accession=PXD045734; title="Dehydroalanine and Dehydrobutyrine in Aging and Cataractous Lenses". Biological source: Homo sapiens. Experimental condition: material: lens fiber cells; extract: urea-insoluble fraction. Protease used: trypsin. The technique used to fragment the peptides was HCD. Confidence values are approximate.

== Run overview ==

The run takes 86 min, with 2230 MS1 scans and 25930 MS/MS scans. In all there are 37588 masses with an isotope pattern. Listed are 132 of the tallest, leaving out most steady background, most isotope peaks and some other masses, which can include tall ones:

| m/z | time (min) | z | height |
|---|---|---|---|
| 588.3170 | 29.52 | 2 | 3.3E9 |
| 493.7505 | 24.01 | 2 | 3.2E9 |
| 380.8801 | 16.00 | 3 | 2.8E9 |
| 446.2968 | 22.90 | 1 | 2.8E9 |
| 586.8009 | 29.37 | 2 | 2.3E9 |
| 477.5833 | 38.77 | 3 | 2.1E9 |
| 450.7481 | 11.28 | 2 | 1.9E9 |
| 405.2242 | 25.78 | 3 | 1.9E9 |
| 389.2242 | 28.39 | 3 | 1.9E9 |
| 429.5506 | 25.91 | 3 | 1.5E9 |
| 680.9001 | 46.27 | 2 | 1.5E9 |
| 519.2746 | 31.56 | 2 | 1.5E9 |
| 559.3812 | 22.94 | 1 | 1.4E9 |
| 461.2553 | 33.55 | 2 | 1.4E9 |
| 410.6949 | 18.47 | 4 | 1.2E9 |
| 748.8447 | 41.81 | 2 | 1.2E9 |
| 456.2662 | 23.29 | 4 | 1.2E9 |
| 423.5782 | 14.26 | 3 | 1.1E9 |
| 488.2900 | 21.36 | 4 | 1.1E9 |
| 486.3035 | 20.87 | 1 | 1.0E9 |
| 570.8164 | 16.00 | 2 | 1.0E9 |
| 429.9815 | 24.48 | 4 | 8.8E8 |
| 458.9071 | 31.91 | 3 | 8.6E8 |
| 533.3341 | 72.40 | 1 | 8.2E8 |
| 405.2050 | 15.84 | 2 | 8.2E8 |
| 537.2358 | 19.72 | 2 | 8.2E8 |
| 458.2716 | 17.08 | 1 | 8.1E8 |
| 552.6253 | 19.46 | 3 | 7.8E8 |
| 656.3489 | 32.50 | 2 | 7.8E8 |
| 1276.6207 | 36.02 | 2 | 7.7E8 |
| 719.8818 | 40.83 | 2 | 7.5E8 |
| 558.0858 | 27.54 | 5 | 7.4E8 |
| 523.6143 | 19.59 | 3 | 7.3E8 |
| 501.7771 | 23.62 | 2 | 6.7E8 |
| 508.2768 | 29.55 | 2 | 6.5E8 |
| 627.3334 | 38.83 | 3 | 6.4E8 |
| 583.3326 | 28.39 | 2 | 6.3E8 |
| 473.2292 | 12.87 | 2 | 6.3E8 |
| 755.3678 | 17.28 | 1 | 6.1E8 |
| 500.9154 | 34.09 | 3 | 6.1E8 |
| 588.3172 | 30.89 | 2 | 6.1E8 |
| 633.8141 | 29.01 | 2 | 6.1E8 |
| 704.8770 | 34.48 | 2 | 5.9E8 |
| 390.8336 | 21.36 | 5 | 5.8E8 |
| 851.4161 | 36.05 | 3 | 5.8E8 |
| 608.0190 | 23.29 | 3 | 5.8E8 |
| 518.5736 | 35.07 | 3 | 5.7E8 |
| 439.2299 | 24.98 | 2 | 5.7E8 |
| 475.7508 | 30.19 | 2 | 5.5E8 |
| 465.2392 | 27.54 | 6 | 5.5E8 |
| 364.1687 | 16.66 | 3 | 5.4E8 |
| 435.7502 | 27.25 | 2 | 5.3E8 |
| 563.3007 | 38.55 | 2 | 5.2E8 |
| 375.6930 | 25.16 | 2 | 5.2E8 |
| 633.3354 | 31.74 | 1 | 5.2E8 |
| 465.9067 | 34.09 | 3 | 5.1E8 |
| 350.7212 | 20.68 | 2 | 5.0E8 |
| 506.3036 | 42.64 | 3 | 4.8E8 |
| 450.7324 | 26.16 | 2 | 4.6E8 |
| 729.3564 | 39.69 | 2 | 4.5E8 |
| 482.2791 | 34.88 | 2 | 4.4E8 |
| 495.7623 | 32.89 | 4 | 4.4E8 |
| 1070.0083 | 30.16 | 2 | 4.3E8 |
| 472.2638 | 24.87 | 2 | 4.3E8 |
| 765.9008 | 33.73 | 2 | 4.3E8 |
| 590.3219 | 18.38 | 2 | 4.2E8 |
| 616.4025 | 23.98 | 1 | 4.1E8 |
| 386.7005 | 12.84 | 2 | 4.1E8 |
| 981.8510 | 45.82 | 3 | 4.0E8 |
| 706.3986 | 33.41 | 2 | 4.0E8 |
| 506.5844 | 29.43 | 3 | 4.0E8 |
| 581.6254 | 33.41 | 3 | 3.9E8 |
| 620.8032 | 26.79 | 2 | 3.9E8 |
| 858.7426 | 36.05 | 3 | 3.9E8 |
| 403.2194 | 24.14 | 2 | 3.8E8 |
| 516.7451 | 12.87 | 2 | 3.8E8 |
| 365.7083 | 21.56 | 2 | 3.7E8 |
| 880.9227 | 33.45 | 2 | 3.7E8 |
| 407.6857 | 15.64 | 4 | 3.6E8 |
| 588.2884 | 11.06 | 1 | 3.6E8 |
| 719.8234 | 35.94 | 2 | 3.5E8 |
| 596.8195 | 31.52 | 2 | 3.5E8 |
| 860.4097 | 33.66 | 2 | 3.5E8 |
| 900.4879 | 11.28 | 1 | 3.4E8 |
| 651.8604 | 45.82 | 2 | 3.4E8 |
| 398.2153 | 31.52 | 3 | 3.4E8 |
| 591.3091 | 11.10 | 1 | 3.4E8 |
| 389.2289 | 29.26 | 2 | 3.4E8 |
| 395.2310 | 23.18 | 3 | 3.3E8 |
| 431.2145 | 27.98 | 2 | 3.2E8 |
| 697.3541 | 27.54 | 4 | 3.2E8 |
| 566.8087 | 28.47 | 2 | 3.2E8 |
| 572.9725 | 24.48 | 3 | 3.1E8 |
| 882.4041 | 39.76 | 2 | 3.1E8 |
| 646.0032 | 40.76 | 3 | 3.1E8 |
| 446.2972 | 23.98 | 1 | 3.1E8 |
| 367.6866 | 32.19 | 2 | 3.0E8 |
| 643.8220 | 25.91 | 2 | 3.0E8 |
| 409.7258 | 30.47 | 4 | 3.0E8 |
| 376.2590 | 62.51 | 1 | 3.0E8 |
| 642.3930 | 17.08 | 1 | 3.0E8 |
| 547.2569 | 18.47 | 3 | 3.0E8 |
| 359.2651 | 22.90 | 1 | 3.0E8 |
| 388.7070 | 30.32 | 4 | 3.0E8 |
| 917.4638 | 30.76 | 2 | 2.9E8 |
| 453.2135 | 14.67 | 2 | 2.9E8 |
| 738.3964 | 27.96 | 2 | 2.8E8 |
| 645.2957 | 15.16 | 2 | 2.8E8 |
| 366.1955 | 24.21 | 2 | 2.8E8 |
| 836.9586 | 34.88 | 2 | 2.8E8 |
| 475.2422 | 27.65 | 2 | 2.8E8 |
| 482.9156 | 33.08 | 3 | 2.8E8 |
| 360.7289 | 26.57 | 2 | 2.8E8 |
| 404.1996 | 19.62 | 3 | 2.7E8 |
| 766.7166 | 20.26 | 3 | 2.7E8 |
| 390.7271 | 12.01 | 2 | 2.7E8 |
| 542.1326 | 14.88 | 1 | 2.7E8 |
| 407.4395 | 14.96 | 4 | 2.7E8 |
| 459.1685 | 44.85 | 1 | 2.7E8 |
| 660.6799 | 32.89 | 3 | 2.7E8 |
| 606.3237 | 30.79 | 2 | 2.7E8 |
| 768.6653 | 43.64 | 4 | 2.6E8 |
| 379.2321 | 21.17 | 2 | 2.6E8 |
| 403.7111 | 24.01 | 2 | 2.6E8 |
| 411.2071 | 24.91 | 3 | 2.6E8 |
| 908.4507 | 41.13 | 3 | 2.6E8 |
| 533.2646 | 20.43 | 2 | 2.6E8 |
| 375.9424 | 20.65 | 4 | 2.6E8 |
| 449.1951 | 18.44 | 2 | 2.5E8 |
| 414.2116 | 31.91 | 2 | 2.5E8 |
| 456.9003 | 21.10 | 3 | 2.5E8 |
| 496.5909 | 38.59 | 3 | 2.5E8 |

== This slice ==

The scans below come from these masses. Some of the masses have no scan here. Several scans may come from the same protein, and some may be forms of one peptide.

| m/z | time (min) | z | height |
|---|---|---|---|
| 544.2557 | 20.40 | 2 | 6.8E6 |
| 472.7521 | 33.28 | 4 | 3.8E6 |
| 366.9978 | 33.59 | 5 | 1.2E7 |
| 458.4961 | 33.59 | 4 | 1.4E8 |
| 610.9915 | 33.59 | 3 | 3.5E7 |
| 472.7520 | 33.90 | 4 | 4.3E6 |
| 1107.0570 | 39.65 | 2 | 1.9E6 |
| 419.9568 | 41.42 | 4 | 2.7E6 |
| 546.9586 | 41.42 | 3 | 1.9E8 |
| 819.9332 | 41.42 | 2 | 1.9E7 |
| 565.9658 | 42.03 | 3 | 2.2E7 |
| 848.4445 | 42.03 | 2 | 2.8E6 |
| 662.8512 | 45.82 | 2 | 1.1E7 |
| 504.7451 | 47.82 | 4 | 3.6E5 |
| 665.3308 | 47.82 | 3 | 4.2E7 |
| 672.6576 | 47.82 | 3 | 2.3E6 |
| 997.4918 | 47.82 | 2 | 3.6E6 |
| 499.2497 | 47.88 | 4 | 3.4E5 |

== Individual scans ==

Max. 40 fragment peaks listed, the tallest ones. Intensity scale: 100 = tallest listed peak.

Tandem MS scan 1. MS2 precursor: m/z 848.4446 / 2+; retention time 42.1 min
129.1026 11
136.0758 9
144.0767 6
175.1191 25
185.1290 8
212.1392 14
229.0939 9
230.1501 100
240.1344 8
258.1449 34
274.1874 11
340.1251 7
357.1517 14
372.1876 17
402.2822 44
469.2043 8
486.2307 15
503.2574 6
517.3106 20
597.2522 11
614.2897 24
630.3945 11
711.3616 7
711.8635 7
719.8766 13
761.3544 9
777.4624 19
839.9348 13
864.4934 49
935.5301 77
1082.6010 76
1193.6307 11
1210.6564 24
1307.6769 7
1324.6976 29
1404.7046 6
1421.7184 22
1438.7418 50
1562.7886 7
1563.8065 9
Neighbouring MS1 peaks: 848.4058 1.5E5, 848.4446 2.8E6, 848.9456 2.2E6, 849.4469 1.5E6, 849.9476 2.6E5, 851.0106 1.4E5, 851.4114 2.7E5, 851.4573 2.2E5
Sequence: (cam)-SLNNQFASFIDKVR, probability 0.60 / another sequence or form, probability 0.40
Source protein: Keratin, type II cytoskeletal 1 (KRT1, P04264) (or a close relative), a common contaminant, if the peptide is right
Marked peaks: y1 175.1191; y2 274.1874; y3 402.2822; y4 517.3106; y5 630.3945; y6 777.4624; y7 864.4934; y8 935.5301; y9 1082.6010; y10 1210.6564; y11 1324.6976; y12 1438.7418; y12 2+ 719.8766; b2 258.1449; b3 372.1876; b4 486.2307; b5 614.2897; b6 761.3544; y10-NH3 1193.6307; y11-NH3 1307.6769; y12-NH3 1421.7184; y12-NH3 2+ 711.3616; b2-H2O 240.1344; b4-NH3 469.2043; a2 230.1501; p-NH3 2+ 839.9348; int NN 229.0939; int NNQ 357.1517; y12-NH3 2+ M+1 711.8635

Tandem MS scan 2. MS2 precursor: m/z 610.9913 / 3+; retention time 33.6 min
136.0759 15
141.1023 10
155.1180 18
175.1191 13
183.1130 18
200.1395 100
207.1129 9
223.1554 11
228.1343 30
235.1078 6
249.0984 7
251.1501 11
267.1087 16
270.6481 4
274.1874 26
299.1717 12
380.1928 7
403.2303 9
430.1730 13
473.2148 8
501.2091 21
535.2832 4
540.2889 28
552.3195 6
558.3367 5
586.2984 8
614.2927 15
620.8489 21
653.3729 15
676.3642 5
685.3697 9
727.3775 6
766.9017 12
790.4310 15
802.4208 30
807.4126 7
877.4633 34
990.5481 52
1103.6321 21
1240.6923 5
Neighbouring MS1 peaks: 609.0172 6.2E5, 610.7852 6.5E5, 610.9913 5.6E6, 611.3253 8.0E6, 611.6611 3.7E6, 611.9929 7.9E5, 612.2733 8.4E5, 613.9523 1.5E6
Sequence: NIAYEHILSHLHEVR, probability 0.99
Source protein: Carbonic anhydrase 14 (CA14, Q9ULX7)
Marked peaks: y1 175.1191; y2 274.1874; y3 403.2303; y4 540.2889; y4 2+ 270.6481; y5 653.3729; y6 790.4310; y7 877.4633; y8 990.5481; y9 1103.6321; y9 2+ 552.3195; y10 1240.6923; y10 2+ 620.8489; y11 2+ 685.3697; y12 2+ 766.9017; y13 2+ 802.4208; y13 3+ 535.2832; b2 228.1343; b3 299.1717; y11-H2O 2+ 676.3642; a2 200.1395; int AY-CO 207.1129; int HI-CO 223.1554; int AY 235.1078; int EH-H2O 249.0984; int HI 251.1501; int EH 267.1087; int EHI 380.1928; int YEH 430.1730; int AYEH 501.2091; imm. Y 136.0759

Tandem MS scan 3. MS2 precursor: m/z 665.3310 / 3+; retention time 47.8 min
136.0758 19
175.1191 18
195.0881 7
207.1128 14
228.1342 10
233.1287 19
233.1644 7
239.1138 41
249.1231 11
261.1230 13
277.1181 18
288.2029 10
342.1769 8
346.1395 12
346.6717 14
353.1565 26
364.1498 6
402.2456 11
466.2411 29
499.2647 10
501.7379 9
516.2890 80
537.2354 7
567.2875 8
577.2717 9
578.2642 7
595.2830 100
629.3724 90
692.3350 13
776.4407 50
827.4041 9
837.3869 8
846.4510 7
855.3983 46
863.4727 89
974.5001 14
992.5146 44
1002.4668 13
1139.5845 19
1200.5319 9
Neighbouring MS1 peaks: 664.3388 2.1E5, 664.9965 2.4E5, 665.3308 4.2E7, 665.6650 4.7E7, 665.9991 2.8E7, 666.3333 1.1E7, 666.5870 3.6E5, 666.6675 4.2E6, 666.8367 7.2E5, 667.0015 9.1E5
Sequence: THNLEPYFESFINNLR, probability 0.99
Source protein: Keratin, type II cytoskeletal 1 (KRT1, P04264) (or a close relative), a common contaminant
Marked peaks: y1 175.1191; y2 288.2029; y3 402.2456; y4 516.2890; y5 629.3724; y6 776.4407; y7 863.4727; y8 992.5146; y9 1139.5845; b2 239.1138; b3 353.1565; b4 466.2411; b5 595.2830; b6 692.3350; b6 2+ 346.6717; b7 855.3983; b8 1002.4668; b8 2+ 501.7379; y4-NH3 499.2647; y7-NH3 846.4510; y8-H2O 974.5001; b5-H2O 577.2717; b7-H2O 837.3869; b10-H2O 1200.5319; a5 567.2875; a7 827.4041; int NL 228.1342; int PY-CO 233.1287; int FE-CO 249.1231; int PY 261.1230; int FE 277.1181; int INN 342.1769; int FES-H2O 346.1395; int FES 364.1498; int EPYF 537.2354; imm. Y 136.0758

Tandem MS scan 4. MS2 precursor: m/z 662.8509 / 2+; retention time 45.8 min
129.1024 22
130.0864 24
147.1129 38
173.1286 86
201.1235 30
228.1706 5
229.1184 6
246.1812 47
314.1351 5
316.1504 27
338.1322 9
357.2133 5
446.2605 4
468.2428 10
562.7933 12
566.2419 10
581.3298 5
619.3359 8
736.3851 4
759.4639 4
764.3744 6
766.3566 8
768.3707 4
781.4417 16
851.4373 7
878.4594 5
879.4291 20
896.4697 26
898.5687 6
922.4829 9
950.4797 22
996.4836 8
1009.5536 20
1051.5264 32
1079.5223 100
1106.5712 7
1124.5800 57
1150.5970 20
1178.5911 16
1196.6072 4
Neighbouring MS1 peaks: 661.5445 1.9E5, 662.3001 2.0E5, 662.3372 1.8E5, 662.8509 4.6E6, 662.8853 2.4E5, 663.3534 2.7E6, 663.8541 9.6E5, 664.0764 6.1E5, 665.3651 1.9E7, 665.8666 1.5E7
Sequence: SLDLDSIIAEVK plus a sodium ion in place of a proton (+21.982 Da), site not determined, probability 0.90
Source protein: Keratin, type II cytoskeletal 1 (KRT1, P04264) (or a close relative), a common contaminant
Marked peaks: y1 147.1129; y2 246.1812; y4 446.2605; y7 759.4639; y8 896.4697; y9 1009.5536; y10 1124.5800; y10 2+ 562.7933; y11 2+ 619.3359; b2 201.1235; b3 316.1504; b5 566.2419; b7 766.3566; b9 950.4797; b10 1079.5223; b11 1178.5911; y1-H2O 129.1024; y1-NH3 130.0864; y2-H2O 228.1706; y3-H2O 357.2133; y8-H2O 878.4594; y10-H2O 1106.5712; a2 173.1286; a9 922.4829; a10 1051.5264; a11 1150.5970; int LD 229.1184; int LD(na)S 338.1322

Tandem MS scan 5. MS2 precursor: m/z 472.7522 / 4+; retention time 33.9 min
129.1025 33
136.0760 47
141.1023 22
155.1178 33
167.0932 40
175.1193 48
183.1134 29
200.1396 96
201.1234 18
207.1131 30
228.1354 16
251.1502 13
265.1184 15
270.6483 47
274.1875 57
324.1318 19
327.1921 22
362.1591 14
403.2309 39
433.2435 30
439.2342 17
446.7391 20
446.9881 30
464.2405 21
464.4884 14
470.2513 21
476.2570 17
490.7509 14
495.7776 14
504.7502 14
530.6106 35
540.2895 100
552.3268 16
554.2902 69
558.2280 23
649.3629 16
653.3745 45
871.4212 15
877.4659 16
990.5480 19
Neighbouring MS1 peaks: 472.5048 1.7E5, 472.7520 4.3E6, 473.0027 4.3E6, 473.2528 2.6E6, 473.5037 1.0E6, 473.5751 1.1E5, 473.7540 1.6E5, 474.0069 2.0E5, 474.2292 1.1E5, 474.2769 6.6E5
Against scan 2, this peptide measures about 57.03 Da heavier. Recurring here: scan 2's y1, y2, y3, y4, y4 2+, y5, y7 and y8. Shifted by that mass, divided by the ion's charge: scan 2's y10 2+ to 649.3629, y13 3+ to 554.2902.
Sequence: NIAYEH(cam)ILSHLHEVR, probability 0.65 / (cam)-NIAYEHILSHLHEVR, probability 0.10 / another sequence or form, probability 0.25
Same sequence; the site is what is uncertain.
Source protein: Carbonic anhydrase 14 (CA14, Q9ULX7), if the peptide is right
Marked peaks for the leading candidate: y1 175.1193; y2 274.1875; y3 403.2309; y4 540.2895; y4 2+ 270.6483; y5 653.3745; y5 2+ 327.1921; y7 877.4659; y7 2+ 439.2342; y8 990.5480; y8 2+ 495.7776; y10 2+ 649.3629; y10 3+ 433.2435; y11 3+ 476.2570; y12 3+ 530.6106; y13 3+ 554.2902; b2 228.1354; a2 200.1396; int LS-H2O 183.1134; int LS 201.1234; int HL 251.1502; int EH(cam) 324.1318; int AYEH(cam) 558.2280; imm. Y 136.0760

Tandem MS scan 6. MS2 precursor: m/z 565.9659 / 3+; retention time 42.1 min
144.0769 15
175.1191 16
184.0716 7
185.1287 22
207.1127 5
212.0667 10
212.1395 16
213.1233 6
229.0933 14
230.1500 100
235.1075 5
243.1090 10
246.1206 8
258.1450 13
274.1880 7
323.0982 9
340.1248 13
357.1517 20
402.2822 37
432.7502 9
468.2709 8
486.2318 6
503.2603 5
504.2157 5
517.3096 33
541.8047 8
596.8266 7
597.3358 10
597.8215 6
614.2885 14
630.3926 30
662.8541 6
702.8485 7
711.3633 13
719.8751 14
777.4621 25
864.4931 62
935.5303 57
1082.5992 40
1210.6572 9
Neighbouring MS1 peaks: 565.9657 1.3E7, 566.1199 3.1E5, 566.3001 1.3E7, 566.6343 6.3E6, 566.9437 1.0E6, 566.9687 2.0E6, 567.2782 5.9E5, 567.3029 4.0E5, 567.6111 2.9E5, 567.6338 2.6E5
Sequence: (cam)-SLNNQFASFIDKVR, probability 0.70 / another sequence or form, probability 0.30
Source protein: Keratin, type II cytoskeletal 1 (KRT1, P04264) (or a close relative), a common contaminant, if the peptide is right
Marked peaks: y1 175.1191; y2 274.1880; y3 402.2822; y4 517.3096; y5 630.3926; y6 777.4621; y7 864.4931; y7 2+ 432.7502; y8 935.5303; y8 2+ 468.2709; y9 1082.5992; y9 2+ 541.8047; y10 1210.6572; y11 2+ 662.8541; y12 2+ 719.8751; b2 258.1450; b4 486.2318; b5 614.2885; y10-H2O 2+ 596.8266; y12-NH3 2+ 711.3633; b12-H2O 2+ 702.8485; a2 230.1500; int SF-CO 207.1127; int NN 229.0933; int SF 235.1075; int NQ 243.1090; int NNQ 357.1517

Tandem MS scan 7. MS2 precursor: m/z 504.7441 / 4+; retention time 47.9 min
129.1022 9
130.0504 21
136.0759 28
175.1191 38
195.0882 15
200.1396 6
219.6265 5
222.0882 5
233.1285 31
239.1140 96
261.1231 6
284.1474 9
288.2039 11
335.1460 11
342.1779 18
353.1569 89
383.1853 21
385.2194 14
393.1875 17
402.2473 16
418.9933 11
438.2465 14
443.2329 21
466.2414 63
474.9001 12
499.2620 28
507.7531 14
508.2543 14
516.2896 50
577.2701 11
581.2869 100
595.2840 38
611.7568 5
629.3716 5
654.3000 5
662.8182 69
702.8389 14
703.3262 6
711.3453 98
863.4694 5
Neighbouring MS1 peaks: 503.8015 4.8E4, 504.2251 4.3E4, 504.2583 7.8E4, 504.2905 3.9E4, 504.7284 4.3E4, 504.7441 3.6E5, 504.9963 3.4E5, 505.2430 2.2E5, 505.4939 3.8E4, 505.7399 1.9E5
Against scan 3, this peptide measures about 21.98 Da heavier. Recurring here: scan 3's b4, b5, y1, y2, y3, y4, y5 and y7.
Sequence: THNLEPYFESFINNLR + a sodium ion in place of a proton (+21.982 Da) (site open), probability 0.90
Source protein: Keratin, type II cytoskeletal 1 (KRT1, P04264) (or a close relative), a common contaminant
Marked peaks: y1 175.1191; y2 288.2039; y3 402.2473; y4 516.2896; y5 629.3716; y7 863.4694; y8 2+ 507.7531; y9 2+ 581.2869; y10 2+ 662.8182; y11 2+ 711.3453; b2 239.1140; b3 353.1569; b4 466.2414; b5 595.2840; y3-NH3 385.2194; y4-NH3 499.2620; y10-NH3 2+ 654.3000; y11-NH3 2+ 702.8389; b3-H2O 335.1460; b5-H2O 577.2701; b10-H2O 2+ 611.7568; a4 438.2465; int PY-CO 233.1285; int PY 261.1231; int INN 342.1779; imm. Y 136.0759; y8 2+ M+1 508.2543

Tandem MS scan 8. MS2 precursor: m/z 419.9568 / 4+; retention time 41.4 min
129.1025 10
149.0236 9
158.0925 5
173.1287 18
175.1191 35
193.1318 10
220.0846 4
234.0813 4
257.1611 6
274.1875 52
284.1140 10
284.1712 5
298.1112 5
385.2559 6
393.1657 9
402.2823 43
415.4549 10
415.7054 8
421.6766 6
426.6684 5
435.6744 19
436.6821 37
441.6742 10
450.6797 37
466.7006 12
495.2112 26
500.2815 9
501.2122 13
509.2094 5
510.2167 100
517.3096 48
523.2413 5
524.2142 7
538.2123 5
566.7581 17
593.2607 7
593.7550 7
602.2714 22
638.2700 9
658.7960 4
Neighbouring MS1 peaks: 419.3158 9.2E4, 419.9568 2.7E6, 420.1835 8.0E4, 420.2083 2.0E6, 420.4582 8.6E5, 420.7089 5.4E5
Sequence: SLNNQFASFIDKVR + a calcium ion in place of two protons (+37.947 Da) (site open), probability 0.40 / another sequence or form, probability 0.60
Source protein: Keratin, type II cytoskeletal 1 (KRT1, P04264) (or a close relative), a common contaminant, if the peptide is right
Marked peaks: y1 175.1191; y2 274.1875; y3 402.2823; y1-NH3 158.0925; y2-NH3 257.1611; y3-NH3 385.2559; y3-NH3 2+ 193.1318; a2 173.1287; p-H2O 4+ 415.4549; p-NH3 4+ 415.7054

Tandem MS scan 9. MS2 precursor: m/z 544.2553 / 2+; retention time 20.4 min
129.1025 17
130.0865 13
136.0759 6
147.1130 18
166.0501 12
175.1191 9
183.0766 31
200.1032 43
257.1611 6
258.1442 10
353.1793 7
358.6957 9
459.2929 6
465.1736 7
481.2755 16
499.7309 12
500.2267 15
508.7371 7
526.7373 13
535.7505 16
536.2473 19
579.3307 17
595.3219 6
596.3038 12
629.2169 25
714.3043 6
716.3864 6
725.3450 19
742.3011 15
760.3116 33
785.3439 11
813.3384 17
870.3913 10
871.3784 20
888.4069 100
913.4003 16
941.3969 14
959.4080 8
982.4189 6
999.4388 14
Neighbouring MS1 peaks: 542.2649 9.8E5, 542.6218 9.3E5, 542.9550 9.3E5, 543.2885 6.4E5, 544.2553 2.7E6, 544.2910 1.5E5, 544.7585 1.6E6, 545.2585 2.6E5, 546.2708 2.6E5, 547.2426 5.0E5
Sequence: AQYEDIAQK + a sodium ion in place of a proton (+21.982 Da) (site open), probability 0.90
Source protein: Keratin, type II cytoskeletal 1 (KRT1, P04264) (or a close relative), a common contaminant
Marked peaks: y1 147.1130; y4 459.2929; y6 725.3450; y7 888.4069; y8 2+ 508.7371; b2 200.1032; b5 629.2169; b6 742.3011; b7 813.3384; b8 941.3969; y1-H2O 129.1025; y1-NH3 130.0865; y2-H2O 257.1611; y2-NH3 258.1442; y7-H2O 870.3913; y7-NH3 871.3784; y8-NH3 999.4388; y8-H2O 2+ 499.7309; y8-NH3 2+ 500.2267; b2-NH3 183.0766; a6 714.3043; a7 785.3439; a8 913.4003; imm. Y 136.0759

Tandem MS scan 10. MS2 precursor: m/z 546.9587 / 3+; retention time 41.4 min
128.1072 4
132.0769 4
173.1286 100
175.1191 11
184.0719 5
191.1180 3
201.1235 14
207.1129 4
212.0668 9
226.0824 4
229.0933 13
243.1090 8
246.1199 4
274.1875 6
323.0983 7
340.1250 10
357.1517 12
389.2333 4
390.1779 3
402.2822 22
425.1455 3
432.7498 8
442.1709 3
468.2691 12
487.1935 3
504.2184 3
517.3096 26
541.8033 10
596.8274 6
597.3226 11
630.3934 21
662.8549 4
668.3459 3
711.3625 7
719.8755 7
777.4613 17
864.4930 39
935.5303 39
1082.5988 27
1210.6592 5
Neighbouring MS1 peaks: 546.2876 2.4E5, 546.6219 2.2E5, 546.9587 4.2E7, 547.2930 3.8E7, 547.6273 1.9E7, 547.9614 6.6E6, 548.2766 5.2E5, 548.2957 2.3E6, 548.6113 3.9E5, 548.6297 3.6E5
Sequence: SLNNQFASFIDKVR, probability 0.99
Source protein: Keratin, type II cytoskeletal 1 (KRT1, P04264) (or a close relative), a common contaminant
Marked peaks: y1 175.1191; y2 274.1875; y3 402.2822; y4 517.3096; y5 630.3934; y6 777.4613; y6 2+ 389.2333; y7 864.4930; y7 2+ 432.7498; y8 935.5303; y8 2+ 468.2691; y9 1082.5988; y9 2+ 541.8033; y10 1210.6592; y11 2+ 662.8549; y12 2+ 719.8755; b2 201.1235; y10-H2O 2+ 596.8274; y10-NH3 2+ 597.3226; y12-NH3 2+ 711.3625; a2 173.1286; int NN 229.0933; int NQ 243.1090; int NNQ 357.1517; int NQF 390.1779; int NNQF 504.2184

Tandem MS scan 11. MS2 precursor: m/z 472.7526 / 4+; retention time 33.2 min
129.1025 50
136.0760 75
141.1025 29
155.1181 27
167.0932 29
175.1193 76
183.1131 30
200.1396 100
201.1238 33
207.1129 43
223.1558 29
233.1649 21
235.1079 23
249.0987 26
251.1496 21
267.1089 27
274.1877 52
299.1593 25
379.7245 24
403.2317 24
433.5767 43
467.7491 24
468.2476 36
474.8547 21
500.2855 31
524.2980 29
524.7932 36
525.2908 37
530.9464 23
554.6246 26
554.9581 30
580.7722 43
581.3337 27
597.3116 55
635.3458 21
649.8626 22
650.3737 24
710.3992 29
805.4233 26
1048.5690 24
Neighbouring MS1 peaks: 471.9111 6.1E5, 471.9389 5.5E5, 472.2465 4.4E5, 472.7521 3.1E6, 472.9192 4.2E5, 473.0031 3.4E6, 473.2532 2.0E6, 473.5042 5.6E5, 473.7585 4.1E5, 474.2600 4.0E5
Compared with scan 2, the neutral mass is about 57.03 Da heavier. Shared peaks include scan 2's y1, y2 and y3. Moved by the same mass, divided by the ion's charge: that scan's y4 to 597.3116, y4 2+ to 299.1593, y5 to 710.3992.
Sequence: NIAYEHILSHLH(cam)EVR, probability 0.75 / another sequence or form, probability 0.25
Source protein: Carbonic anhydrase 14 (CA14, Q9ULX7), if the peptide is right
Marked peaks: y1 175.1193; y2 274.1877; y3 403.2317; y4 597.3116; y4 2+ 299.1593; y5 710.3992; y7 2+ 467.7491; a2 200.1396; p-H2O 4+ 468.2476; imm. Y 136.0760

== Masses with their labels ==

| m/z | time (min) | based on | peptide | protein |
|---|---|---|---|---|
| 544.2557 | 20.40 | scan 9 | AQYEDIAQK, carrying a sodium ion in place of a proton (+21.982 Da) at an undetermined site | KRT1 (or a close relative), a contaminant |
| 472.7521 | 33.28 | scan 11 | NIAYEHILSHLH(cam)EVR (uncertain) | CA14, if the peptide is right |
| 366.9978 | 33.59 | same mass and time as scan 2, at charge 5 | NIAYEHILSHLHEVR | CA14 |
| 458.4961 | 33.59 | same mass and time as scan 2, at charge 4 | NIAYEHILSHLHEVR | CA14 |
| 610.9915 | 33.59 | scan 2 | NIAYEHILSHLHEVR | CA14 |
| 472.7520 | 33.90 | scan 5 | NIAYEH(cam)ILSHLHEVR (uncertain) | CA14, if the peptide is right |
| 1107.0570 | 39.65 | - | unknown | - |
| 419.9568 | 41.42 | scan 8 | SLNNQFASFIDKVR and a calcium ion in place of two protons (+37.947 Da), position not fixed by the fragments (only a guess) | KRT1 (or a close relative), a contaminant, if the peptide is right |
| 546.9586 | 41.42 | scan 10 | SLNNQFASFIDKVR | KRT1 (or a close relative), a contaminant |
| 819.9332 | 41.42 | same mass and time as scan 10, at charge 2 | SLNNQFASFIDKVR | KRT1 (or a close relative), a contaminant |
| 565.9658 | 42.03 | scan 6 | (cam)-SLNNQFASFIDKVR (uncertain) | KRT1 (or a close relative), a contaminant, if the peptide is right |
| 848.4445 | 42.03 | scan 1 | (cam)-SLNNQFASFIDKVR (uncertain) | KRT1 (or a close relative), a contaminant, if the peptide is right |
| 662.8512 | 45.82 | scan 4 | SLDLDSIIAEVK with a sodium ion in place of a proton (+21.982 Da) (unlocalised) | KRT1 (or a close relative), a contaminant |
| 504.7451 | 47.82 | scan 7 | THNLEPYFESFINNLR + a sodium ion in place of a proton (+21.982 Da) (site open) | KRT1 (or a close relative), a contaminant |
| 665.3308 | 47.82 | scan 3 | THNLEPYFESFINNLR | KRT1 (or a close relative), a contaminant |
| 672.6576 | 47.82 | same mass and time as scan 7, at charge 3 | THNLEPYFESFINNLR and a sodium ion in place of a proton (+21.982 Da), position not fixed by the fragments | KRT1 (or a close relative), a contaminant |
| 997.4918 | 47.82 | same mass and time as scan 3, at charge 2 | THNLEPYFESFINNLR | KRT1 (or a close relative), a contaminant |
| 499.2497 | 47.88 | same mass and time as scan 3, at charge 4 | THNLEPYFESFINNLR | KRT1 (or a close relative), a contaminant |

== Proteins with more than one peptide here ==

- Scans 3, 4, 7, 9 and 10: 4 peptides of Keratin, type II cytoskeletal 1 (KRT1, P04264), a common contaminant. These scans cover residues 186-199, 224-239 and 344-364 of its 644 residues. Scans 1, 6 and 8 may belong here too.